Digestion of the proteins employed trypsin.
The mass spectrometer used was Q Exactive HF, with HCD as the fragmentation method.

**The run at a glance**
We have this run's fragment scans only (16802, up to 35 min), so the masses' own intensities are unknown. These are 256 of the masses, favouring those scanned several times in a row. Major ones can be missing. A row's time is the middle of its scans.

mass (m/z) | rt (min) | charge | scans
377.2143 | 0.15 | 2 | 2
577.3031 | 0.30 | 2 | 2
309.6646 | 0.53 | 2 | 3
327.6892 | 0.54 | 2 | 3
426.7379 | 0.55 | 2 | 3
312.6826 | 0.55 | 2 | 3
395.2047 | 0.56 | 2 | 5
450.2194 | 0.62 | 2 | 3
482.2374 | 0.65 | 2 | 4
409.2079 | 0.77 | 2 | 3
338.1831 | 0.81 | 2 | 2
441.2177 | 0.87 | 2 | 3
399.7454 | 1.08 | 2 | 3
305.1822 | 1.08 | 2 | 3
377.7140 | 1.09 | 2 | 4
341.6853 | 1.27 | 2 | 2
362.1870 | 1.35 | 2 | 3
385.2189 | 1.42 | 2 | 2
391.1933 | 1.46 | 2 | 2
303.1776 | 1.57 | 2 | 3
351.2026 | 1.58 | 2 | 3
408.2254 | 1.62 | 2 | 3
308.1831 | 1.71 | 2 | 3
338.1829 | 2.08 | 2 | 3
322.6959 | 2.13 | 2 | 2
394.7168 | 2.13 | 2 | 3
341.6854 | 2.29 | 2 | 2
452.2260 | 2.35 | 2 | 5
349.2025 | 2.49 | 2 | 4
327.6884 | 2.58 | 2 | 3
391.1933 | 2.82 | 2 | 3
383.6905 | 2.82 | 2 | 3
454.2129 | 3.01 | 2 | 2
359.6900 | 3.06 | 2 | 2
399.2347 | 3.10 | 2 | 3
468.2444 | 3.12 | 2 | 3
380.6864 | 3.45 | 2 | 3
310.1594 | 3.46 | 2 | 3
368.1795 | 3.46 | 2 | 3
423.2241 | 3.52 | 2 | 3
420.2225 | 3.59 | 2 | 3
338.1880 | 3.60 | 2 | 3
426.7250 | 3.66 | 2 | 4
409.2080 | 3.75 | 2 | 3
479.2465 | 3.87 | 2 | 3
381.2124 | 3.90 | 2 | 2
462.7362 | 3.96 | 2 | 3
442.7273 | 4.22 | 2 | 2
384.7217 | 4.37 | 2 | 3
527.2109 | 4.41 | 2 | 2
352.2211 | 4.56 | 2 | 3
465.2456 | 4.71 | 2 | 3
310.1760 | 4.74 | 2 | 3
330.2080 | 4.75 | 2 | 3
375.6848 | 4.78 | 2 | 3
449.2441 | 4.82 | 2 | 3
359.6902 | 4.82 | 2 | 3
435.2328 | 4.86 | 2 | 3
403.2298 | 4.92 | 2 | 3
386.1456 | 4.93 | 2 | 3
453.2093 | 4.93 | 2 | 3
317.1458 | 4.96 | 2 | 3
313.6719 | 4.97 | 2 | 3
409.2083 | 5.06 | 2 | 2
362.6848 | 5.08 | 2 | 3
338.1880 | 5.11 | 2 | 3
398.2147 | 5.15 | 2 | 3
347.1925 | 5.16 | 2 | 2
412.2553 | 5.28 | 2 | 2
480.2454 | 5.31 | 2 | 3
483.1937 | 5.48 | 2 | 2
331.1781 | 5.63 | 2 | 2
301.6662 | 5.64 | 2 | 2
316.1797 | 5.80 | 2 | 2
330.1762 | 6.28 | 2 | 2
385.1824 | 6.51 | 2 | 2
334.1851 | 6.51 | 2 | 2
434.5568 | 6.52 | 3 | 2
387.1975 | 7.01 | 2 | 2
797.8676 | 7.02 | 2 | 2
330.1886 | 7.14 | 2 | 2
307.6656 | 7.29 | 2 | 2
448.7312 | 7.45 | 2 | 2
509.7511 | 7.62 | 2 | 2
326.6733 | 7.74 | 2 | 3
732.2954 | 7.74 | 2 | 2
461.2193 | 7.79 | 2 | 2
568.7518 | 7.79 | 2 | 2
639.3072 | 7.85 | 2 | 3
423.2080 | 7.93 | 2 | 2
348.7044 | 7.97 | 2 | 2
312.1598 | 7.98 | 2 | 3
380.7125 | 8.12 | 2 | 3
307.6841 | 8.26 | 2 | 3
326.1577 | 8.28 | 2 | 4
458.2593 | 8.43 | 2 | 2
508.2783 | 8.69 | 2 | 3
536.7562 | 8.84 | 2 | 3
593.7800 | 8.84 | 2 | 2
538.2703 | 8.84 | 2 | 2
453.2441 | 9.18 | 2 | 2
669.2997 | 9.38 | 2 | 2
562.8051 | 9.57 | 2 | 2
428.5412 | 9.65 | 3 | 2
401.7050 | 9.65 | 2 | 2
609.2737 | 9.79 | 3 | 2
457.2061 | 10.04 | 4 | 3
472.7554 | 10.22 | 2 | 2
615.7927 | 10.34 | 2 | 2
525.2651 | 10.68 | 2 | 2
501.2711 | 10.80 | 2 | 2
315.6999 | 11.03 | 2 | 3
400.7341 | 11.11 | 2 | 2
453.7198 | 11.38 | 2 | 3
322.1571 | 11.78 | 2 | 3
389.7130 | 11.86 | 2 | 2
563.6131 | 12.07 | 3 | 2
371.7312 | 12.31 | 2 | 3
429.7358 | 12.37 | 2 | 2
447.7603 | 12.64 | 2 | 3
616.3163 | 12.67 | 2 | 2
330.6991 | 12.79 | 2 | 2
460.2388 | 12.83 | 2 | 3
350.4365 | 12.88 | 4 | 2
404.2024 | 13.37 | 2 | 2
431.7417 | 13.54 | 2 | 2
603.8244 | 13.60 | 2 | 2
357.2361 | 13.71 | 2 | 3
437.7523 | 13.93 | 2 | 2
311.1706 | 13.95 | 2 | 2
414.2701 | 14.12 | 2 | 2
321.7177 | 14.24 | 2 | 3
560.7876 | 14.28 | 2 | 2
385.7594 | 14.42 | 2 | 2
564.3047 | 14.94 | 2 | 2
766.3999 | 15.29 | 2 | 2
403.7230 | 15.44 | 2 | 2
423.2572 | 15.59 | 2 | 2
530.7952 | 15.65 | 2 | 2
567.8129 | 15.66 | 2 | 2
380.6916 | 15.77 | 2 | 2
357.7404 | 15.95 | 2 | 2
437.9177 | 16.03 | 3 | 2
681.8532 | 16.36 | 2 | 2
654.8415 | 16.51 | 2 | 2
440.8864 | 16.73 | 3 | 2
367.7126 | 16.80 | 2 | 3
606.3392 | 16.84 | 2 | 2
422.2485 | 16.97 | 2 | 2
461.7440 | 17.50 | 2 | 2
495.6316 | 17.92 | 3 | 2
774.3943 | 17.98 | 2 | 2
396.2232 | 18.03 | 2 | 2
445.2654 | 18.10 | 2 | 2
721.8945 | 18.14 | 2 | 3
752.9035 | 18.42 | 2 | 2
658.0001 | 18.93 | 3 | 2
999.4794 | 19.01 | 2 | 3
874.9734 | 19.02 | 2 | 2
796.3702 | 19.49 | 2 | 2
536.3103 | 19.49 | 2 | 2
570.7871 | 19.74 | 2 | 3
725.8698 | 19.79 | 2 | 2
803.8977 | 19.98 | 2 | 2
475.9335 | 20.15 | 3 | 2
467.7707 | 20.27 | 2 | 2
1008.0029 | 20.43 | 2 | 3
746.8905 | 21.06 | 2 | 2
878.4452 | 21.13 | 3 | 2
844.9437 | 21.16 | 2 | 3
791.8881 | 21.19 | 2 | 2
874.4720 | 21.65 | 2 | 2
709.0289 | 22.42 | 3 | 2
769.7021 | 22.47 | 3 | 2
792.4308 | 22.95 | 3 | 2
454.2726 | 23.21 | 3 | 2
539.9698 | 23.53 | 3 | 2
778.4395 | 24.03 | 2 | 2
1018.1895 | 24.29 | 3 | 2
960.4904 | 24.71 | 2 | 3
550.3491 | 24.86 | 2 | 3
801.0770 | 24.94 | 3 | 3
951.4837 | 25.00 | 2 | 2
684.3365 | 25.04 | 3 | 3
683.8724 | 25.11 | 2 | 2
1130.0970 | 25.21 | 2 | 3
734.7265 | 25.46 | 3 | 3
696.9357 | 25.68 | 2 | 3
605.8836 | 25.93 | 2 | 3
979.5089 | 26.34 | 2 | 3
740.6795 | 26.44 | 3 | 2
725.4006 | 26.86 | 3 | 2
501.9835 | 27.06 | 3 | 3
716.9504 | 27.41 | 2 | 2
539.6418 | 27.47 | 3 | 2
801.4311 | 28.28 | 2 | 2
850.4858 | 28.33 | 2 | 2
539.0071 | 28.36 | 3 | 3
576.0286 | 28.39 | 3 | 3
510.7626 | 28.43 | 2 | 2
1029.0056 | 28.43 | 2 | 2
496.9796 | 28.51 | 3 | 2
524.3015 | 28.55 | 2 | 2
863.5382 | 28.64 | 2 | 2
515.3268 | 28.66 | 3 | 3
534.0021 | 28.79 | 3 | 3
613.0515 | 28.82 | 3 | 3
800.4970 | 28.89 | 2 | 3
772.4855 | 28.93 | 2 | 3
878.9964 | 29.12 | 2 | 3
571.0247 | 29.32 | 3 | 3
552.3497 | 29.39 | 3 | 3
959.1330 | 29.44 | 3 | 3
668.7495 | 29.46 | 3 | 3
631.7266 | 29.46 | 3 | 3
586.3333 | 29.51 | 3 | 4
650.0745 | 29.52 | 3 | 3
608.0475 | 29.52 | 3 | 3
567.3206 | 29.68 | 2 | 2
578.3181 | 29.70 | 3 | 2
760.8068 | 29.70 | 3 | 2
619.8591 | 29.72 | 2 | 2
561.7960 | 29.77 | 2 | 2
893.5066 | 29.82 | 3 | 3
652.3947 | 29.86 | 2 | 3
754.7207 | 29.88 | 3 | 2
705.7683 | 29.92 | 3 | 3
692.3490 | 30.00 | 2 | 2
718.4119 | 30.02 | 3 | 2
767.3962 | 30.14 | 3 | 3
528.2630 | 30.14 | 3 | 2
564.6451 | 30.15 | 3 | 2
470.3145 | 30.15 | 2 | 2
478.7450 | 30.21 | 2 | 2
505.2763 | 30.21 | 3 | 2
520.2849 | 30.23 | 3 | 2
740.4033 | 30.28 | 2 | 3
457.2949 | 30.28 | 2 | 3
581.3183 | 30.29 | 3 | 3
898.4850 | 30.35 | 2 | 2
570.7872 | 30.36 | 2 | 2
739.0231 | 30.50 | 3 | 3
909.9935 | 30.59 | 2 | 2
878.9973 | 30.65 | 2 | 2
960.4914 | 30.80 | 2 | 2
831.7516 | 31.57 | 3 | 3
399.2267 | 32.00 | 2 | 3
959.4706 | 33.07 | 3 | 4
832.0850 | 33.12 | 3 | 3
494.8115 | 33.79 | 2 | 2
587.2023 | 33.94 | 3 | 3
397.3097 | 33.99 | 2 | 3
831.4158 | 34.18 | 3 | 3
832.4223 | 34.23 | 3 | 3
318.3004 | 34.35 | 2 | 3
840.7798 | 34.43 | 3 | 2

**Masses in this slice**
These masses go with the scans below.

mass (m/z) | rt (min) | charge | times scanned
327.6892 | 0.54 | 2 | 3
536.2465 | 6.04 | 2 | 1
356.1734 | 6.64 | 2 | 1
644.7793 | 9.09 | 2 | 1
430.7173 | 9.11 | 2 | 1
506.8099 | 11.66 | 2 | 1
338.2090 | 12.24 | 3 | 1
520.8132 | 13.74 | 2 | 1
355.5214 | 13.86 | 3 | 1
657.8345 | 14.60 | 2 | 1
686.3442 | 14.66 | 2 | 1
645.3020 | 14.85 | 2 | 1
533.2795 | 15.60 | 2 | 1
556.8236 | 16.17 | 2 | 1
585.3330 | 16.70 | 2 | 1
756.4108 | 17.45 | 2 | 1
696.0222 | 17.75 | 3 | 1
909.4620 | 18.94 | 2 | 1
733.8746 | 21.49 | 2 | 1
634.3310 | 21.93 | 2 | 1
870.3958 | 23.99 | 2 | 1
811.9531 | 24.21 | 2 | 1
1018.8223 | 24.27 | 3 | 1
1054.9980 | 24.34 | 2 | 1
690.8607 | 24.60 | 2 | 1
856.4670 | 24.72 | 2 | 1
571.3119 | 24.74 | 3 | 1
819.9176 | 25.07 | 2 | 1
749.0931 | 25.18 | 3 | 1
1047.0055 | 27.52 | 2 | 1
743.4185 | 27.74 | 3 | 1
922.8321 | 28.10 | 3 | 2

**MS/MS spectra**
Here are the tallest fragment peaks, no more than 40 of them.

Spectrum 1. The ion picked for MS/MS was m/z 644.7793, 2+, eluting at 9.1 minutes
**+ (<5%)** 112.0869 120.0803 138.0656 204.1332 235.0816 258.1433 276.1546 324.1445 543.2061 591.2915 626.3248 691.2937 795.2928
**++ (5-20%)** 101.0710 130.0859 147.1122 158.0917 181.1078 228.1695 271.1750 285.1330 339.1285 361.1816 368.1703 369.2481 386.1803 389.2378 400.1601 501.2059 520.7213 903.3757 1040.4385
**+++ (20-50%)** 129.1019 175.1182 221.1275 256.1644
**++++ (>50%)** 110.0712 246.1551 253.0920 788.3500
Marked peaks: 175.1182 -> y1, 246.1551 -> y2, 361.1816 -> y3, 691.2937 -> y6, 788.3500 -> y7, 903.3757 -> y8, 1040.4385 -> y9, 520.7213 -> y9^2, 386.1803 -> b3, 501.2059 -> b4, 158.0917 -> y1-NH3, 368.1703 -> b3-H2O, 221.1275 -> a2, 253.0920 -> int(HD), 285.1330 -> int(FH), 400.1601 -> int(FHD), 543.2061 -> int(PSQDD), 101.0710 -> imm(Q), 110.0712 -> imm(H), 112.0869 -> imm(R-NH3), 120.0803 -> imm(F)
Match: TFHDPSQDDAR
Reliability: almost certain, 99%

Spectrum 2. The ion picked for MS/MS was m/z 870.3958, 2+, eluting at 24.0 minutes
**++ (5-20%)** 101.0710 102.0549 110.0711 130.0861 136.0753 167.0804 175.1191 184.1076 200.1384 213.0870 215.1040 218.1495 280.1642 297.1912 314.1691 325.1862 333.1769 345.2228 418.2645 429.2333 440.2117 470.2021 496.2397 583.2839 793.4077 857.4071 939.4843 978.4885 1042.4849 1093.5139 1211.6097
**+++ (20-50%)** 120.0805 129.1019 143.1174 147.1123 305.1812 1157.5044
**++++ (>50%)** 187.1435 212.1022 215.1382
Marked peaks: 147.1123 -> y1, 305.1812 -> y3, 418.2645 -> y4, 857.4071 -> y7, 1042.4849 -> y9, 1157.5044 -> y10, 470.2021 -> b4, 583.2839 -> b5, 129.1019 -> y1-H2O, 130.0861 -> y1-NH3, 793.4077 -> y7-CH4SO, 978.4885 -> y9-CH4SO, 1093.5139 -> y10-CH4SO, 325.1862 -> int(PNI), 440.2117 -> int(PNID), 101.0710 -> imm(Q), 102.0549 -> imm(E), 120.0805 -> imm(F), 136.0753 -> imm(Y)
Match: (-17.03)-QFPNIDNAYM(+15.99)ELGTK
Reliability: almost certain, 99%

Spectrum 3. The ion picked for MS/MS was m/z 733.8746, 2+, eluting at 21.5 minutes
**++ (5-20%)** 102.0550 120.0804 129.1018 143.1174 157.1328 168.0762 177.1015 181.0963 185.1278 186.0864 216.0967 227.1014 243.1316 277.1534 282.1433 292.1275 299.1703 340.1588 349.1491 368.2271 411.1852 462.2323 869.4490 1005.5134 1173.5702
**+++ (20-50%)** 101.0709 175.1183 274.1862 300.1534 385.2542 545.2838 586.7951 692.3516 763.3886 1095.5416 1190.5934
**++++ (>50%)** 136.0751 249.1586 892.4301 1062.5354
Marked peaks: 175.1183 -> y1, 385.2542 -> y3, 545.2838 -> y4, 692.3516 -> y5, 763.3886 -> y6, 892.4301 -> y7, 1005.5134 -> y8, 1062.5354 -> y9, 1190.5934 -> y10, 277.1534 -> b2, 462.2323 -> b4, 368.2271 -> y3-NH3, 1173.5702 -> y10-NH3, 586.7951 -> y10-H2O^2, 249.1586 -> a2, 186.0864 -> int(QG), 243.1316 -> int(LE), 282.1433 -> int(GLE-H2O), 292.1275 -> int(YQ), 299.1703 -> int(QGL), 300.1534 -> int(GLE), 349.1491 -> int(YQG), 101.0709 -> imm(Q), 102.0550 -> imm(E), 120.0804 -> imm(F), 136.0751 -> imm(Y)
Match: LYQGLEAFC(+57.02)PLR
Reliability: almost certain, 99%

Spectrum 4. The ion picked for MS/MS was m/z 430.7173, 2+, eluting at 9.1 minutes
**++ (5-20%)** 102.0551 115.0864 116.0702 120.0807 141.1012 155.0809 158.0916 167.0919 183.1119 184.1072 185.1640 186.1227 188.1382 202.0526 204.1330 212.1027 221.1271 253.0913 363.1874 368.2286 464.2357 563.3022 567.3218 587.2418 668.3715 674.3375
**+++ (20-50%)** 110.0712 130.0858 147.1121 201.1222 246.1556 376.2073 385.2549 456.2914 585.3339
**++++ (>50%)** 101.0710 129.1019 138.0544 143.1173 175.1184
Marked peaks: 175.1184 -> y1, 385.2549 -> y3, 456.2914 -> y4, 585.3339 -> y5, 158.0916 -> y1-NH3, 368.2286 -> y3-NH3, 567.3218 -> y5-H2O, 668.3715 -> y6-CH4SO, 212.1027 -> b2-CH4SO, 101.0710 -> a1, 102.0551 -> imm(E)
Match: (+57.02)-AM(+15.99)EAPLR
Reliability: highly likely, 90%

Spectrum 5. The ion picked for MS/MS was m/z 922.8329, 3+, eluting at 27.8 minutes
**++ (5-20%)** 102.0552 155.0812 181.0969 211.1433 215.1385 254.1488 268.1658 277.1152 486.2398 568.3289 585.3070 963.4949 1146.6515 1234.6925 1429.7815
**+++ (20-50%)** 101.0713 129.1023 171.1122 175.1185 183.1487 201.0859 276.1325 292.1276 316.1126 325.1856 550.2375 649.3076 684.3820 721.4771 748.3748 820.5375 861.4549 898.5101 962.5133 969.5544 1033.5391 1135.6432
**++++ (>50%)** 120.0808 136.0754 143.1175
Marked peaks: 175.1185 -> y1, 550.2375 -> y4, 649.3076 -> y5, 748.3748 -> y6, 861.4549 -> y7, 962.5133 -> y8, 1033.5391 -> y9, 1146.6515 -> y10, 721.4771 -> b7, 820.5375 -> b8, 1135.6432 -> b11, 568.3289 -> b11^2, 1234.6925 -> b12, 486.2398 -> y4-CH4SO, 585.3070 -> y5-CH4SO, 898.5101 -> y8-CH4SO, 101.0713 -> a2, 316.1126 -> int(AED), 102.0552 -> imm(E)
Match: AGRPLLIVAEDVEGEALATLVVNNM(+15.99)R
Reliability: highly likely, 90%

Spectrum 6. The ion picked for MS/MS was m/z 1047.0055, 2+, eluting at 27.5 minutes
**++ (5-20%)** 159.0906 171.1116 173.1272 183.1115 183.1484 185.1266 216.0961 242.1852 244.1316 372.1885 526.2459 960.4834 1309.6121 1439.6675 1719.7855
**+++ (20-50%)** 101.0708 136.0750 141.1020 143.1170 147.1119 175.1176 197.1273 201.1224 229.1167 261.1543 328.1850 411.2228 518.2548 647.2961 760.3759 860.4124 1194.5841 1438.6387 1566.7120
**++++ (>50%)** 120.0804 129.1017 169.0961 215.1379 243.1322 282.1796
Marked peaks: 147.1119 -> y1, 261.1543 -> y2, 518.2548 -> y4, 647.2961 -> y5, 760.3759 -> y6, 960.4834 -> y8, 1194.5841 -> y10, 1309.6121 -> y11, 1438.6387 -> y12, 860.4124 -> y15^2, 243.1322 -> b2, 129.1017 -> y1-H2O, 244.1316 -> y2-NH3, 372.1885 -> y3-NH3, 215.1379 -> a2, 282.1796 -> int(PAL), 411.2228 -> int(PALE), 526.2459 -> int(PALED), 101.0708 -> imm(Q), 120.0804 -> imm(F)
Match: LEMPALEDFSSLLEEQNK
Reliability: almost certain, 99%

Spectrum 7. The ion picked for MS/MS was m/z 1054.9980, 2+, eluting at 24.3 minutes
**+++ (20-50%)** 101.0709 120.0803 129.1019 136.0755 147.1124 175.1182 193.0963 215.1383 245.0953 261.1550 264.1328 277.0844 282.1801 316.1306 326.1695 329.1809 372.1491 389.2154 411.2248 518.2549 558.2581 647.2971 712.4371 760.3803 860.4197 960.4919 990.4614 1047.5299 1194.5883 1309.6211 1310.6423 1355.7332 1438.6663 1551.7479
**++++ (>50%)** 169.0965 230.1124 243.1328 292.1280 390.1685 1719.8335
Against scan 6, the neutral mass is about 15.99 Da heavier. The peaks in common include that scan's y4, y5, y6, y8, y10, y11, y12 and y15^2.
Marked peaks: 147.1124 -> y1, 261.1550 -> y2, 389.2154 -> y3, 518.2549 -> y4, 647.2971 -> y5, 760.3803 -> y6, 960.4919 -> y8, 1047.5299 -> y9, 1194.5883 -> y10, 1309.6211 -> y11, 1438.6663 -> y12, 1551.7479 -> y13, 1719.8335 -> y15, 860.4197 -> y15^2, 243.1328 -> b2, 390.1685 -> b3, 558.2581 -> b5, 129.1019 -> y1-H2O, 326.1695 -> b3-CH4SO, 215.1383 -> a2, 169.0965 -> int(PA), 245.0953 -> int(M(+15.99)P), 277.0844 -> int(EM(+15.99)), 282.1801 -> int(PAL), 316.1306 -> int(M(+15.99)PA), 372.1491 -> int(EQN), 411.2248 -> int(PALE), 101.0709 -> imm(Q), 120.0803 -> imm(F)
Match: LEM(+15.99)PALEDFSSLLEEQNK
Reliability: highly likely, 90%

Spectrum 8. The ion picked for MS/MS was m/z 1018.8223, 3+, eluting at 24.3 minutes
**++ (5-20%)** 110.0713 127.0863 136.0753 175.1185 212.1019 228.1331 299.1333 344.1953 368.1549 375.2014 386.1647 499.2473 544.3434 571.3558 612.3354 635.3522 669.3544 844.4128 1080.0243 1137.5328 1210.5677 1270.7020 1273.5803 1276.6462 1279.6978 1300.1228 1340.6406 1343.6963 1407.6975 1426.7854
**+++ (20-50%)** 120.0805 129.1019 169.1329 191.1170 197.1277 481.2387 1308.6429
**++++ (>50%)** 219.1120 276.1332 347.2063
Marked peaks: 175.1185 -> y1, 212.1019 -> y3^2, 635.3522 -> y5, 1407.6975 -> y12, 1340.6406 -> y23^2, 219.1120 -> b2, 276.1332 -> b3, 375.2014 -> b4, 1210.5677 -> b22^2, 571.3558 -> y5-CH4SO, 1343.6963 -> y12-CH4SO, 1308.6429 -> y23-CH4SO^2, 191.1170 -> a2, 347.2063 -> a4, 169.1329 -> int(VP-CO), 197.1277 -> int(VP), 228.1331 -> int(AGV), 344.1953 -> int(PVF), 110.0713 -> imm(H), 120.0805 -> imm(F), 136.0753 -> imm(Y)
Match: FAGVPVFNGLTDEYHPTQM(+15.99)IADVLTM(+15.99)R
Reliability: highly likely, 90%

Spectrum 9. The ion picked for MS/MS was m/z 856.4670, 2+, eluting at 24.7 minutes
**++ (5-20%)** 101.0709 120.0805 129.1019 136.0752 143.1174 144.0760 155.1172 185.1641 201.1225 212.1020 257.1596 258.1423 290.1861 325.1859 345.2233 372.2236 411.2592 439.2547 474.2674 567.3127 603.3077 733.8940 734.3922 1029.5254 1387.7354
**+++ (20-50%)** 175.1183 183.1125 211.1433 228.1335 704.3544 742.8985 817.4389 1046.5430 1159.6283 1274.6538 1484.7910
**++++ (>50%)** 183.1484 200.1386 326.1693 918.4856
Marked peaks: 175.1183 -> y1, 345.2233 -> y3, 474.2674 -> y4, 603.3077 -> y5, 704.3544 -> y6, 817.4389 -> y7, 918.4856 -> y8, 1046.5430 -> y9, 1159.6283 -> y10, 1274.6538 -> y11, 1387.7354 -> y12, 1484.7910 -> y13, 742.8985 -> y13^2, 228.1335 -> b2, 325.1859 -> b3, 257.1596 -> y2-NH3, 1029.5254 -> y9-NH3, 733.8940 -> y13-H2O^2, 734.3922 -> y13-NH3^2, 200.1386 -> a2, 183.1484 -> int(LP-CO), 211.1433 -> int(LP), 326.1693 -> int(PLD), 439.2547 -> int(LPLD), 567.3127 -> int(PLDLQ), 101.0709 -> imm(Q)
Match: NLPLDLQTLTEEAVR
Reliability: almost certain, 99%

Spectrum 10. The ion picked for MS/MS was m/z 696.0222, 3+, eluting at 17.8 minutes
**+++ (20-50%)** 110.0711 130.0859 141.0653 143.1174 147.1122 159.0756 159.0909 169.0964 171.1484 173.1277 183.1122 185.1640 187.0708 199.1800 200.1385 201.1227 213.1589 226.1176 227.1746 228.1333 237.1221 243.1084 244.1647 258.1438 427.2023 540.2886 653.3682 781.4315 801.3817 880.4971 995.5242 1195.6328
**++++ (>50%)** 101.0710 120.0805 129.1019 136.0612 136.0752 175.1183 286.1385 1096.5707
Marked peaks: 175.1183 -> y1, 427.2023 -> y3, 540.2886 -> y4, 653.3682 -> y5, 781.4315 -> y6, 880.4971 -> y7, 995.5242 -> y8, 1096.5707 -> y9, 1195.6328 -> y10, 187.0708 -> b2, 286.1385 -> b3, 159.0756 -> a2, 258.1438 -> a3, 173.1277 -> int(VT-CO), 183.1122 -> int(VT-H2O), 199.1800 -> int(IL-CO), 200.1385 -> int(QV-CO), 201.1227 -> int(VT), 227.1746 -> int(IL), 228.1333 -> int(QV), 243.1084 -> int(NQ), 101.0710 -> imm(Q), 110.0711 -> imm(H), 136.0752 -> imm(Y)
Match: ADVVTYNQVTDVQILHDR
Reliability: almost certain, 99%

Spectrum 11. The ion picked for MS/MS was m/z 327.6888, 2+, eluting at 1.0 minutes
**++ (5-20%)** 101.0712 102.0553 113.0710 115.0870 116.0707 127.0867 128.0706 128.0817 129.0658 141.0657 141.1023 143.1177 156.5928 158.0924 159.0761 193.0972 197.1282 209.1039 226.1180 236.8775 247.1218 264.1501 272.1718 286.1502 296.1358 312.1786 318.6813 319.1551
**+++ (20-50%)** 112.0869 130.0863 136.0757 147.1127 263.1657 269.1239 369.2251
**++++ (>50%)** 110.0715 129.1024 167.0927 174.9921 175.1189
Marked peaks: none
Match: unknown

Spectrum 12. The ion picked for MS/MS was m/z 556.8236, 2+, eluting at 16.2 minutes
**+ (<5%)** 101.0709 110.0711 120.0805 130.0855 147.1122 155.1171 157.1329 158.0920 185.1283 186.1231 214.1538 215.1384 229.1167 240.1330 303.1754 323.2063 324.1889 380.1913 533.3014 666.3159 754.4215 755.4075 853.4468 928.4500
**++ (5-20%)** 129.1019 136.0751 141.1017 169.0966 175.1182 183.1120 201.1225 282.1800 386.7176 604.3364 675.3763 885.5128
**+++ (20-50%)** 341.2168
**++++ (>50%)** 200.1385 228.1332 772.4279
Marked peaks: 175.1182 -> y1, 533.3014 -> y5, 604.3364 -> y6, 675.3763 -> y7, 772.4279 -> y8, 386.7176 -> y8^2, 885.5128 -> y9, 228.1332 -> b2, 341.2168 -> b3, 158.0920 -> y1-NH3, 754.4215 -> y8-H2O, 755.4075 -> y8-NH3, 323.2063 -> b3-H2O, 324.1889 -> b3-NH3, 200.1385 -> a2, 141.1017 -> int(PA-CO), 169.0966 -> int(PA), 183.1120 -> int(LS-H2O), 201.1225 -> int(LS), 215.1384 -> int(TL), 240.1330 -> int(PAA), 282.1800 -> int(IPA)
Match: NLIPAAGTLSR
Reliability: almost certain, 99%

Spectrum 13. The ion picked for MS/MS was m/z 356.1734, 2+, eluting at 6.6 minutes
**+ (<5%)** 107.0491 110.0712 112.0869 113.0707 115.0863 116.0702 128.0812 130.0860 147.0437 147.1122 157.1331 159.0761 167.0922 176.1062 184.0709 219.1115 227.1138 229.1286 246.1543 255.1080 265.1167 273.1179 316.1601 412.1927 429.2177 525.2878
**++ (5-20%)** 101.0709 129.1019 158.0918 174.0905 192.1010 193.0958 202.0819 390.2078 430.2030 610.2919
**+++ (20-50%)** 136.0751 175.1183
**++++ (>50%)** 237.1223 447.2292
Marked peaks: 175.1183 -> y1, 246.1543 -> y2, 390.2078 -> y4, 447.2292 -> y5, 610.2919 -> y6, 265.1167 -> b2, 158.0918 -> y1-NH3, 229.1286 -> y2-NH3, 316.1601 -> y3-NH3, 429.2177 -> y5-H2O, 430.2030 -> y5-NH3, 237.1223 -> a2, 159.0761 -> int(SA), 184.0709 -> int(GGS-H2O), 202.0819 -> int(GGS), 273.1179 -> int(GGSA), 112.0869 -> imm(R-NH3), 136.0751 -> imm(Y)
Match: TYGGSAR
Reliability: almost certain, 99%

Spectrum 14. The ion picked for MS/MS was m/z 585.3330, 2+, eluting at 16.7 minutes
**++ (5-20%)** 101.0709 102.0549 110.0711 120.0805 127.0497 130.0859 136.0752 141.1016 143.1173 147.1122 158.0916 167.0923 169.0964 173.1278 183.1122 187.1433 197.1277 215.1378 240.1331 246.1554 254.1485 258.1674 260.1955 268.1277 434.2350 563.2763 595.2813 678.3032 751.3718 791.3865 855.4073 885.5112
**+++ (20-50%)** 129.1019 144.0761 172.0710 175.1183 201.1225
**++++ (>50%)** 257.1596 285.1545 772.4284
Marked peaks: 175.1183 -> y1, 772.4284 -> y8, 885.5112 -> y9, 172.0710 -> b1, 285.1545 -> b2, 158.0916 -> y1-NH3, 268.1277 -> b2-NH3, 144.0761 -> a1, 257.1596 -> a2, 141.1016 -> int(PA-CO), 169.0964 -> int(PA), 173.1278 -> int(LS-CO), 183.1122 -> int(LS-H2O), 187.1433 -> int(TL-CO), 197.1277 -> int(TL-H2O), 201.1225 -> int(LS), 215.1378 -> int(TL), 240.1331 -> int(PAA)
Match: (+57.02)-NLIPAAGTLSR
Reliability: less likely, 35%

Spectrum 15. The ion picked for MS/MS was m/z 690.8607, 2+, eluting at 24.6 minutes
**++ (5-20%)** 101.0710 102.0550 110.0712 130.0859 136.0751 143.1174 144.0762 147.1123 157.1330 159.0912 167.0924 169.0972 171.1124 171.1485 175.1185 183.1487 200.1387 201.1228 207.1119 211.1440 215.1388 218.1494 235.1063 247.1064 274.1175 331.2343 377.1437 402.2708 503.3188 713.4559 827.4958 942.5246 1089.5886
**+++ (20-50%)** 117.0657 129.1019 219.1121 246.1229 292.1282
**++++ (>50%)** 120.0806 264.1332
Marked peaks: 147.1123 -> y1, 218.1494 -> y2, 331.2343 -> y3, 402.2708 -> y4, 503.3188 -> y5, 713.4559 -> y7, 827.4958 -> y8, 942.5246 -> y9, 1089.5886 -> y10, 292.1282 -> b2, 129.1019 -> y1-H2O, 130.0859 -> y1-NH3, 200.1387 -> y2-H2O, 201.1228 -> y2-NH3, 274.1175 -> b2-H2O, 117.0657 -> a1, 264.1332 -> a2, 183.1487 -> int(PL-CO), 211.1440 -> int(PL), 215.1388 -> int(LT), 377.1437 -> int(FDN), 120.0806 -> imm(F)
Match: (+57.02)-SFFDNPLTALAK
Reliability: more likely than not, 65%

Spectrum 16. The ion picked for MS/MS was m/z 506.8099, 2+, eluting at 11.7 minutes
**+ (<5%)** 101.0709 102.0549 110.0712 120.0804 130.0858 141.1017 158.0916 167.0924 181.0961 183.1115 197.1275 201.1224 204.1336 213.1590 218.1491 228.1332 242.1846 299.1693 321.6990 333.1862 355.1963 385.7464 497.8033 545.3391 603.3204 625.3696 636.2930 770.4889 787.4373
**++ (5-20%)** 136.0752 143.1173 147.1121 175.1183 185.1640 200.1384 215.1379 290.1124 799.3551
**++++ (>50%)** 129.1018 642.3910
Marked peaks: 175.1183 -> y1, 545.3391 -> y5, 642.3910 -> y6, 321.6990 -> y6^2, 770.4889 -> y7, 385.7464 -> y7^2, 158.0916 -> y1-NH3, 625.3696 -> y6-NH3, 102.0549 -> a1, 215.1379 -> a2, 497.8033 -> p-H2O^2, 355.1963 -> int(PGTV)
Match: ELKPGTVLR
Reliability: almost certain, 98%

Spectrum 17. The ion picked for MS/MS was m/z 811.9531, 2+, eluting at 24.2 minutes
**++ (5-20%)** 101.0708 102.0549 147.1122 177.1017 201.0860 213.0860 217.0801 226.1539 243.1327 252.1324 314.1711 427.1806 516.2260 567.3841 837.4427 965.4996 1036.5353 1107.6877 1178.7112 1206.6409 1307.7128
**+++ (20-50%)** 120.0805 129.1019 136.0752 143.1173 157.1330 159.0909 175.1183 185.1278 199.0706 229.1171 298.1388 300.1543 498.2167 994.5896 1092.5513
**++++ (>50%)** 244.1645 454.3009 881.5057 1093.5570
Marked peaks: 147.1122 -> y1, 244.1645 -> y2, 454.3009 -> y4, 567.3841 -> y5, 881.5057 -> y8, 994.5896 -> y9, 1178.7112 -> y11, 217.0801 -> b2, 516.2260 -> b5, 129.1019 -> y1-H2O, 226.1539 -> y2-H2O, 199.0706 -> b2-H2O, 298.1388 -> b3-H2O, 427.1806 -> b4-H2O, 498.2167 -> b5-H2O, 102.0549 -> a1, 157.1330 -> int(AI-CO), 185.1278 -> int(AI), 201.0860 -> int(EA), 229.1171 -> int(VE), 243.1327 -> int(EL), 300.1543 -> int(VEA), 314.1711 -> int(EAI), 101.0708 -> imm(Q)
Match: ESVEAILGQELPLPK
Reliability: almost certain, 99%

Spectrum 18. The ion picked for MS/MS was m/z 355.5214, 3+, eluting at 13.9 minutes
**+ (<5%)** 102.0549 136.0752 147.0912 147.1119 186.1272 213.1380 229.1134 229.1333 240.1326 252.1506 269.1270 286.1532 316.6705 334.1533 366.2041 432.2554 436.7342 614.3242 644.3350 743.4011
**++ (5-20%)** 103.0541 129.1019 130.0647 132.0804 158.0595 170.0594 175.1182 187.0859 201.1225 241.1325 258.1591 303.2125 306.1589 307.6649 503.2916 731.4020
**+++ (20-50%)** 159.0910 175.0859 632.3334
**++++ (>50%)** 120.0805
Marked peaks: 175.1182 -> y1, 303.2125 -> y2, 432.2554 -> y3, 503.2916 -> y4, 252.1506 -> y4^2, 632.3334 -> y5, 316.6705 -> y5^2, 731.4020 -> y6, 366.2041 -> y6^2, 334.1533 -> b2, 614.3242 -> y5-H2O, 307.6649 -> y5-H2O^2, 306.1589 -> a2, 258.1591 -> int(WV-CO), 286.1532 -> int(WV), 102.0549 -> imm(E), 120.0805 -> imm(F), 159.0910 -> imm(W)
Match: FWVEAEKR
Reliability: almost certain, 98%

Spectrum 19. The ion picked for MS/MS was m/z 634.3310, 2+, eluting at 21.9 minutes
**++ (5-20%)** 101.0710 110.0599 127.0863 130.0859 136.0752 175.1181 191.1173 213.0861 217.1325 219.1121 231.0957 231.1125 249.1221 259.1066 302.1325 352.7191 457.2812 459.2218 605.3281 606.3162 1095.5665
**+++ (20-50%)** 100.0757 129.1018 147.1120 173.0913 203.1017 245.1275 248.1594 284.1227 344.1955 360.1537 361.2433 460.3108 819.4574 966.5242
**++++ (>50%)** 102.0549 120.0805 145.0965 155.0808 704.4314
Marked peaks: 147.1120 -> y1, 248.1594 -> y2, 361.2433 -> y3, 460.3108 -> y4, 704.4314 -> y6, 352.7191 -> y6^2, 819.4574 -> y7, 966.5242 -> y8, 1095.5665 -> y9, 173.0913 -> b2, 302.1325 -> b3, 129.1018 -> y1-H2O, 130.0859 -> y1-NH3, 155.0808 -> b2-H2O, 284.1227 -> b3-H2O, 145.0965 -> a2, 203.1017 -> int(TE-CO), 213.0861 -> int(DP), 217.1325 -> int(PF-CO), 231.0957 -> int(TE), 245.1275 -> int(PF), 344.1955 -> int(PFV), 360.1537 -> int(FDP), 457.2812 -> int(PFVL), 459.2218 -> int(DPFV), 102.0549 -> imm(E), 120.0805 -> imm(F)
Match: ATEFDPFVLTK
Reliability: almost certain, 99%

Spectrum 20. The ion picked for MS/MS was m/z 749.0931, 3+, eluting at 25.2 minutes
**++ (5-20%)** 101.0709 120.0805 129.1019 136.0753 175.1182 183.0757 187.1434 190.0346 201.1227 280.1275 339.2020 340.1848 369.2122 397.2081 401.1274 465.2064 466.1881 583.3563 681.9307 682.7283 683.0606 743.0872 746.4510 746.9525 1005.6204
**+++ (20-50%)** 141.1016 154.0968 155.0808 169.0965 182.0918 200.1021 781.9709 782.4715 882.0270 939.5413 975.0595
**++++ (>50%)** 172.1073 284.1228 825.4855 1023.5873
Marked peaks: 175.1182 -> y1, 583.3563 -> y5, 681.9307 -> y12^2, 746.4510 -> y13^2, 781.9709 -> y14^2, 825.4855 -> y15^2, 882.0270 -> y16^2, 939.5413 -> y17^2, 975.0595 -> y18^2, 1023.5873 -> y19^2, 682.7283 -> y19^3, 200.1021 -> b2, 1005.6204 -> y9-NH3, 182.0918 -> b2-H2O, 183.0757 -> b2-NH3, 280.1275 -> b3-NH3, 465.2064 -> b5-H2O, 466.1881 -> b5-NH3, 101.0709 -> a1, 172.1073 -> a2, 743.0872 -> p-H2O^3, 141.1016 -> int(AP-CO), 169.0965 -> int(AP), 201.1227 -> int(LS), 284.1228 -> int(PAD), 397.2081 -> int(PADL), 683.0606 -> y19^3 M+1, 746.9525 -> y13^2 M+1, 782.4715 -> y14^2 M+1
Match: QAPADLSAEQLVGLLRPLTPR
Reliability: almost certain, 99%

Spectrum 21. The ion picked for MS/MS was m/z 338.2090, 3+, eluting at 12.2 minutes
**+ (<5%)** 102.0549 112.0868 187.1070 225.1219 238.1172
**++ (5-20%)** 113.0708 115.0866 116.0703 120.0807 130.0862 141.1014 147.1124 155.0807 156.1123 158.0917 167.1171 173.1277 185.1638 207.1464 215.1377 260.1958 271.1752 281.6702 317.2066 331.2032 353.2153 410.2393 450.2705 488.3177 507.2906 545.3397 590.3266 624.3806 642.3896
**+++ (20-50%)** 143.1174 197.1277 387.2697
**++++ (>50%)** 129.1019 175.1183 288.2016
The same neutral mass as scan 16, in a different charge state. Shared peaks include scan 16's y1, y5 and y6.
Marked peaks: 175.1183 -> y1, 288.2016 -> y2, 387.2697 -> y3, 488.3177 -> y4, 545.3397 -> y5, 642.3896 -> y6, 158.0917 -> y1-NH3, 271.1752 -> y2-NH3, 624.3806 -> y6-H2O, 225.1219 -> b2-H2O, 353.2153 -> b3-H2O, 450.2705 -> b4-H2O, 507.2906 -> b5-H2O, 102.0549 -> a1, 215.1377 -> a2, 155.0807 -> int(PG), 112.0868 -> imm(R-NH3)
Match: ELKPGTVLR
Reliability: almost certain, 99%

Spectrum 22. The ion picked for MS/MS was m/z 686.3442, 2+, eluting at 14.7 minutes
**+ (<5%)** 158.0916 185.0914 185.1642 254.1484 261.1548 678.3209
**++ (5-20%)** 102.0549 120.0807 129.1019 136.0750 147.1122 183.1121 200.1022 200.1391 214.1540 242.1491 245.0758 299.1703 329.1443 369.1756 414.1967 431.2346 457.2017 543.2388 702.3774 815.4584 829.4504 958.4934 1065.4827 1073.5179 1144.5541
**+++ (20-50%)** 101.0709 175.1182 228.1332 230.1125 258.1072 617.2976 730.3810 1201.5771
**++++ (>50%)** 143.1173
Marked peaks: 175.1182 -> y1, 431.2346 -> y3, 617.2976 -> y5, 730.3810 -> y6, 829.4504 -> y7, 958.4934 -> y8, 1073.5179 -> y9, 1144.5541 -> y10, 1201.5771 -> y11, 228.1332 -> b2, 299.1703 -> b3, 414.1967 -> b4, 543.2388 -> b5, 158.0916 -> y1-NH3, 143.1173 -> a1, 200.1391 -> a2, 230.1125 -> int(EQ-CO), 245.0758 -> int(DE), 258.1072 -> int(EQ), 101.0709 -> imm(Q), 102.0549 -> imm(E)
Match: (+57.02)-IGADEVLGEQQR
Reliability: highly likely, 85%

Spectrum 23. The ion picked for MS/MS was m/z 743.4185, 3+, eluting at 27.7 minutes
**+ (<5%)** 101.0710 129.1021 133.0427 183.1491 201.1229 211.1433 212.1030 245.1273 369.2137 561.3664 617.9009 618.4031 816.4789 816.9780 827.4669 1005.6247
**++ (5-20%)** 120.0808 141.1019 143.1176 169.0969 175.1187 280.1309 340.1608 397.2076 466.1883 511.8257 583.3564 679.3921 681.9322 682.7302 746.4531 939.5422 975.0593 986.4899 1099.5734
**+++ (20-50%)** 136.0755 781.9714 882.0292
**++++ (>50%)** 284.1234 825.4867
Compared with scan 20, the neutral mass is about 17.02 Da lighter. Recurring here: that scan's y12^2, y13^2, y14^2, y15^2, y16^2, y17^2, y18^2 and y19^3.
Marked peaks: 175.1187 -> y1, 583.3564 -> y5, 511.8257 -> y9^2, 561.3664 -> y10^2, 617.9009 -> y11^2, 681.9322 -> y12^2, 746.4531 -> y13^2, 781.9714 -> y14^2, 825.4867 -> y15^2, 882.0292 -> y16^2, 939.5422 -> y17^2, 975.0593 -> y18^2, 682.7302 -> y19^3, 280.1309 -> b3, 466.1883 -> b5, 1005.6247 -> y9-NH3, 816.4789 -> y15-H2O^2, 816.9780 -> y15-NH3^2, 141.1019 -> int(AP-CO), 169.0969 -> int(AP), 183.1491 -> int(PL-CO), 201.1229 -> int(LS), 211.1433 -> int(PL), 284.1234 -> int(PAD), 397.2076 -> int(PADL), 101.0710 -> imm(Q), 618.4031 -> y11^2 M+1
Match: (-17.03)-QAPADLSAEQLVGLLRPLTPR
Reliability: almost certain, 99%

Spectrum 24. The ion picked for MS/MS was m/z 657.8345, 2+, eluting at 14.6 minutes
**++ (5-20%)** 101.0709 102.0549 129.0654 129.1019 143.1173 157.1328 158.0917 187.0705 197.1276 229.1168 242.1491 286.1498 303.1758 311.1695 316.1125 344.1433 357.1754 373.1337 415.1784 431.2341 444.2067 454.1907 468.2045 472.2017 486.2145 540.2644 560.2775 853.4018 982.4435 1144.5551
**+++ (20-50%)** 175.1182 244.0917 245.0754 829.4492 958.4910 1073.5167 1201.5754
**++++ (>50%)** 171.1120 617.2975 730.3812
Against scan 22, this peptide measures about 57.02 Da lighter. The peaks in common include that scan's y3, y5, y6, y7, y8, y9, y10 and y11. Moved by the same mass: scan 22's b2 to 171.1120, b3 to 242.1491, b4 to 357.1754, b5 to 486.2145.
Marked peaks: 175.1182 -> y1, 303.1758 -> y2, 431.2341 -> y3, 560.2775 -> y4, 617.2975 -> y5, 730.3812 -> y6, 829.4492 -> y7, 958.4910 -> y8, 1073.5167 -> y9, 1144.5551 -> y10, 1201.5754 -> y11, 171.1120 -> b2, 242.1491 -> b3, 357.1754 -> b4, 486.2145 -> b5, 158.0917 -> y1-NH3, 286.1498 -> y2-NH3, 468.2045 -> b5-H2O, 143.1173 -> a2, 129.0654 -> int(GA), 187.0705 -> int(AD), 229.1168 -> int(EV), 244.0917 -> int(GAD), 245.0754 -> int(DE), 316.1125 -> int(ADE), 344.1433 -> int(DEV), 373.1337 -> int(GADE), 415.1784 -> int(ADEV), 101.0709 -> imm(Q), 102.0549 -> imm(E)
Match: IGADEVLGEQQR
Reliability: almost certain, 99%

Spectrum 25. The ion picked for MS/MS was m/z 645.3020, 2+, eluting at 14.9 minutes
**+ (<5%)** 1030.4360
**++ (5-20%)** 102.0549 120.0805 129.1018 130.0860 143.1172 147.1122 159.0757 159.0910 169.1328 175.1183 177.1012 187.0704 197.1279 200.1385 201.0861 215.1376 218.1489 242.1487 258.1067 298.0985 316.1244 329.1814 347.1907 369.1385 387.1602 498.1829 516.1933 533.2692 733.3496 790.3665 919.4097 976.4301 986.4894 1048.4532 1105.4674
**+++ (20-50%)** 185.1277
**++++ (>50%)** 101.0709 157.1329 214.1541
Marked peaks: 147.1122 -> y1, 218.1489 -> y2, 347.1907 -> y3, 533.2692 -> y4, 733.3496 -> y6, 919.4097 -> y8, 1048.4532 -> y9, 242.1487 -> b2, 129.1018 -> y1-H2O, 130.0860 -> y1-NH3, 200.1385 -> y2-H2O, 329.1814 -> y3-H2O, 1030.4360 -> y9-H2O, 101.0709 -> a1, 214.1541 -> a2, 159.0757 -> int(EG-CO), 187.0704 -> int(EG), 201.0861 -> int(EA), 258.1067 -> int(GEA), 102.0549 -> imm(E), 159.0910 -> imm(W)
Match: (+57.02)-ALEGEAEWEAK
Reliability: more likely than not, 65%

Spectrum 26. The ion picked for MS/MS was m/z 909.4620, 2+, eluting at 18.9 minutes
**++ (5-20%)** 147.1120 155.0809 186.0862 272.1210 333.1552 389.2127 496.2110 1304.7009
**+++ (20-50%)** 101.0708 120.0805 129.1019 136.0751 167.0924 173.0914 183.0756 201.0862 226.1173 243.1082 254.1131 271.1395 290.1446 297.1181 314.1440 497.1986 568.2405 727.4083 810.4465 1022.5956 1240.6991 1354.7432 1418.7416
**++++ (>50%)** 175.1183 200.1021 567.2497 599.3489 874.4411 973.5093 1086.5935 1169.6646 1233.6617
Marked peaks: 175.1183 -> y1, 290.1446 -> y2, 389.2127 -> y3, 599.3489 -> y5, 727.4083 -> y6, 874.4411 -> y7, 973.5093 -> y8, 1086.5935 -> y9, 1233.6617 -> y10, 1304.7009 -> y11, 1418.7416 -> y12, 201.0862 -> b2, 272.1210 -> b3, 810.4465 -> y7-CH4SO, 1022.5956 -> y9-CH4SO, 1169.6646 -> y10-CH4SO, 1240.6991 -> y11-CH4SO, 1354.7432 -> y12-CH4SO, 183.0756 -> b2-H2O, 254.1131 -> b3-H2O, 496.2110 -> b5-H2O, 497.1986 -> b5-NH3, 567.2497 -> b6-H2O, 173.0914 -> a2, 186.0862 -> int(NA), 200.1021 -> int(AQ), 226.1173 -> int(QP), 243.1082 -> int(QN), 271.1395 -> int(AAQ), 314.1440 -> int(AQN), 333.1552 -> int(NAF), 101.0708 -> imm(Q), 120.0805 -> imm(F)
Match: EAAQNAFLVM(+15.99)QPLVDR
Reliability: almost certain, 99%

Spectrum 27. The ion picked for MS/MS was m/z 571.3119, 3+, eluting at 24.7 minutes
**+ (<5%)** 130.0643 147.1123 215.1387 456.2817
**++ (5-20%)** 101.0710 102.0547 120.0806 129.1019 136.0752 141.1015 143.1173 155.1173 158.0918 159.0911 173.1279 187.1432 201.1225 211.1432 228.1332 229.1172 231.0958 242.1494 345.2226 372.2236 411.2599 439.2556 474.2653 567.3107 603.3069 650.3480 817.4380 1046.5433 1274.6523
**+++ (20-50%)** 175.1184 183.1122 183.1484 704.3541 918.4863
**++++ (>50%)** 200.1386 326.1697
The same neutral mass as scan 9, at another charge and at about the same time. Shared peaks include scan 9's y3, y4, y5, y6, y7, y8, y9 and y11.
Marked peaks: 175.1184 -> y1, 345.2226 -> y3, 474.2653 -> y4, 603.3069 -> y5, 704.3541 -> y6, 817.4380 -> y7, 918.4863 -> y8, 1046.5433 -> y9, 1274.6523 -> y11, 228.1332 -> b2, 158.0918 -> y1-NH3, 200.1386 -> a2, 183.1484 -> int(LP-CO), 187.1432 -> int(TL-CO), 201.1225 -> int(LD-CO), 211.1432 -> int(LP), 215.1387 -> int(TL), 229.1172 -> int(LD), 231.0958 -> int(TE), 242.1494 -> int(LQ), 326.1697 -> int(PLD), 439.2556 -> int(LPLD), 456.2817 -> int(LQTL), 567.3107 -> int(PLDLQ), 101.0710 -> imm(Q), 102.0547 -> imm(E)
Match: NLPLDLQTLTEEAVR
Reliability: almost certain, 99%

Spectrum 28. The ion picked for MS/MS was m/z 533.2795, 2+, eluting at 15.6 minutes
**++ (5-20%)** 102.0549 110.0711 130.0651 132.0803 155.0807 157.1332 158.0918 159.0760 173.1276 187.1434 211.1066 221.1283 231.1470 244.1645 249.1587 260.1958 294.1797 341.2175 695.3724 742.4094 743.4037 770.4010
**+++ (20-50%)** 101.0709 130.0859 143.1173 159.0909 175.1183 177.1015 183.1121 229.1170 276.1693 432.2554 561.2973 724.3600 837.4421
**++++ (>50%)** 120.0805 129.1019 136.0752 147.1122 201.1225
Marked peaks: 175.1183 -> y1, 432.2554 -> y4, 561.2973 -> y5, 724.3600 -> y6, 837.4421 -> y7, 229.1170 -> b2, 158.0918 -> y1-NH3, 211.1066 -> b2-H2O, 102.0549 -> a1, 201.1225 -> a2, 136.0752 -> imm(Y)
Match: EVLYEGLSR
Reliability: highly likely, 90%

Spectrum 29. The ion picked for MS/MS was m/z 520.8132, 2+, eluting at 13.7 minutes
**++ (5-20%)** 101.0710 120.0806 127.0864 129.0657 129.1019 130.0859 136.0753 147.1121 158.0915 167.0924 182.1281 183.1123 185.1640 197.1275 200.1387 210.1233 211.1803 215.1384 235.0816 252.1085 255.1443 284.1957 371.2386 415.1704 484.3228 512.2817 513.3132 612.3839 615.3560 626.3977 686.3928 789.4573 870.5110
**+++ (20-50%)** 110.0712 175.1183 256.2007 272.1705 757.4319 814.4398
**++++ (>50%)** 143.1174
Marked peaks: 175.1183 -> y1, 615.3560 -> y6, 686.3928 -> y7, 757.4319 -> y8, 870.5110 -> y9, 284.1957 -> b2, 158.0915 -> y1-NH3, 143.1174 -> a1, 256.2007 -> a2, 101.0710 -> int(AG-CO), 129.0657 -> int(AG)
Match: (+57.02)-IIAAGANVVR
Reliability: highly likely, 85%

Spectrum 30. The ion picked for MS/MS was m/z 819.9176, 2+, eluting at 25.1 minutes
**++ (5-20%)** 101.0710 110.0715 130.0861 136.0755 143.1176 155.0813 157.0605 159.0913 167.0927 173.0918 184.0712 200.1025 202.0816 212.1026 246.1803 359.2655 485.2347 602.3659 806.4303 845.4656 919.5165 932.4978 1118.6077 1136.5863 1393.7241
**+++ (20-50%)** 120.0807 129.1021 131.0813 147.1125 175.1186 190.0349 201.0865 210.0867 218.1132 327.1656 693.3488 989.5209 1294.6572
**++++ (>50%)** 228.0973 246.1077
Marked peaks: 147.1125 -> y1, 246.1803 -> y2, 359.2655 -> y3, 602.3659 -> y5, 845.4656 -> y7, 932.4978 -> y8, 989.5209 -> y9, 1136.5863 -> y10, 1294.6572 -> y12, 1393.7241 -> y13, 246.1077 -> b2, 129.1021 -> y1-H2O, 130.0861 -> y1-NH3, 228.0973 -> b2-H2O, 327.1656 -> b3-H2O, 485.2347 -> b5-H2O, 131.0813 -> a1, 218.1132 -> a2, 184.0712 -> int(GSG-H2O), 202.0816 -> int(GSG), 120.0807 -> imm(F), 159.0913 -> imm(W)
Match: (+57.02)-TSVGTFGSGWGWLVK
Reliability: about even, 60%

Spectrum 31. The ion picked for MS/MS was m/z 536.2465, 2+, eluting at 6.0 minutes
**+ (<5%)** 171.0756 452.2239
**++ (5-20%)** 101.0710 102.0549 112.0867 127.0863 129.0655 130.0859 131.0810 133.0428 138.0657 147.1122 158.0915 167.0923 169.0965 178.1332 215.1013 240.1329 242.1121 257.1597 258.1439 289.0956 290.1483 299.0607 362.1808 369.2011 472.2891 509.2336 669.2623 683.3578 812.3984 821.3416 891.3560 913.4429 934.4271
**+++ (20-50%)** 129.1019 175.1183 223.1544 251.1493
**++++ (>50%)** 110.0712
Marked peaks: 147.1122 -> y1, 821.3416 -> y6, 934.4271 -> y7, 251.1493 -> b2, 509.2336 -> b4, 669.2623 -> b5, 129.1019 -> y1-H2O, 130.0859 -> y1-NH3, 257.1597 -> y2-H2O, 258.1439 -> y2-NH3, 362.1808 -> b3-H2O, 223.1544 -> a2, 289.0956 -> int(C(+57.02)Q), 101.0710 -> imm(Q), 102.0549 -> imm(E), 110.0712 -> imm(H), 133.0428 -> imm(C(cam))
Match: HLEEC(+57.02)QQK
Reliability: almost certain, 99%

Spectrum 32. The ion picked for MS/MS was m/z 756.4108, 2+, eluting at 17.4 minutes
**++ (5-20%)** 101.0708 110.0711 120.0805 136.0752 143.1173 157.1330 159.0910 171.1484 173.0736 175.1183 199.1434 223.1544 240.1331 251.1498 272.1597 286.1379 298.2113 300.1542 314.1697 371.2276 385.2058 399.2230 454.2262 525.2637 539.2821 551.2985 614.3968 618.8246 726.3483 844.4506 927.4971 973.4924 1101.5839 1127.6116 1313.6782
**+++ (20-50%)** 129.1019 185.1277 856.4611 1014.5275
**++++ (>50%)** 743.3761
Marked peaks: 175.1183 -> y1, 743.3761 -> y7, 856.4611 -> y8, 927.4971 -> y9, 1014.5275 -> y10, 1127.6116 -> y11, 1313.6782 -> y13, 199.1434 -> b2, 314.1697 -> b3, 385.2058 -> b4, 726.3483 -> y7-NH3, 171.1484 -> a2, 157.1330 -> int(AL-CO), 185.1277 -> int(AL), 272.1597 -> int(ALS), 286.1379 -> int(VDA), 300.1542 -> int(DAL), 399.2230 -> int(VDAL), 101.0708 -> imm(Q)
Match: VVDALSALPGANQTR
Reliability: almost certain, 99%

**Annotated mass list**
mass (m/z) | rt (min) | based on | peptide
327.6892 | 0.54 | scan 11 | no label
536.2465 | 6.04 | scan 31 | HLEEC(+57.02)QQK
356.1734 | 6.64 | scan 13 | TYGGSAR
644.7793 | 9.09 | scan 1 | TFHDPSQDDAR
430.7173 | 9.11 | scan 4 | (+57.02)-AM(+15.99)EAPLR
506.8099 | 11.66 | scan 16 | ELKPGTVLR
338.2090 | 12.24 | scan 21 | ELKPGTVLR
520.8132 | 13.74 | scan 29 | (+57.02)-IIAAGANVVR
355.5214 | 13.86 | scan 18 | FWVEAEKR
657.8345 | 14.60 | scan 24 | IGADEVLGEQQR
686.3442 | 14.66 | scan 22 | (+57.02)-IGADEVLGEQQR
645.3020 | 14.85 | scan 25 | (+57.02)-ALEGEAEWEAK (uncertain)
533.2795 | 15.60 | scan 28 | EVLYEGLSR
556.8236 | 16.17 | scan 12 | NLIPAAGTLSR
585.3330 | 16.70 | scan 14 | (+57.02)-NLIPAAGTLSR (only a guess)
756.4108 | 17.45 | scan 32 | VVDALSALPGANQTR
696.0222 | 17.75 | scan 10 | ADVVTYNQVTDVQILHDR
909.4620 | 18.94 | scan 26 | EAAQNAFLVM(+15.99)QPLVDR
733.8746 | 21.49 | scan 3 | LYQGLEAFC(+57.02)PLR
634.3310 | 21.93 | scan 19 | ATEFDPFVLTK
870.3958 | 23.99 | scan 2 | (-17.03)-QFPNIDNAYM(+15.99)ELGTK
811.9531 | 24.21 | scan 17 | ESVEAILGQELPLPK
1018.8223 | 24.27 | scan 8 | FAGVPVFNGLTDEYHPTQM(+15.99)IADVLTM(+15.99)R
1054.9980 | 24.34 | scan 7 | LEM(+15.99)PALEDFSSLLEEQNK
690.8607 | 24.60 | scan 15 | (+57.02)-SFFDNPLTALAK (uncertain)
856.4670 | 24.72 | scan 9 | NLPLDLQTLTEEAVR
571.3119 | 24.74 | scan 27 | NLPLDLQTLTEEAVR
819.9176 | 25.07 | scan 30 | (+57.02)-TSVGTFGSGWGWLVK (uncertain)
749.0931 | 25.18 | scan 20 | QAPADLSAEQLVGLLRPLTPR
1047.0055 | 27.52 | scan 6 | LEMPALEDFSSLLEEQNK
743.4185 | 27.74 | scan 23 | (-17.03)-QAPADLSAEQLVGLLRPLTPR
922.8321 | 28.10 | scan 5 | AGRPLLIVAEDVEGEALATLVVNNM(+15.99)R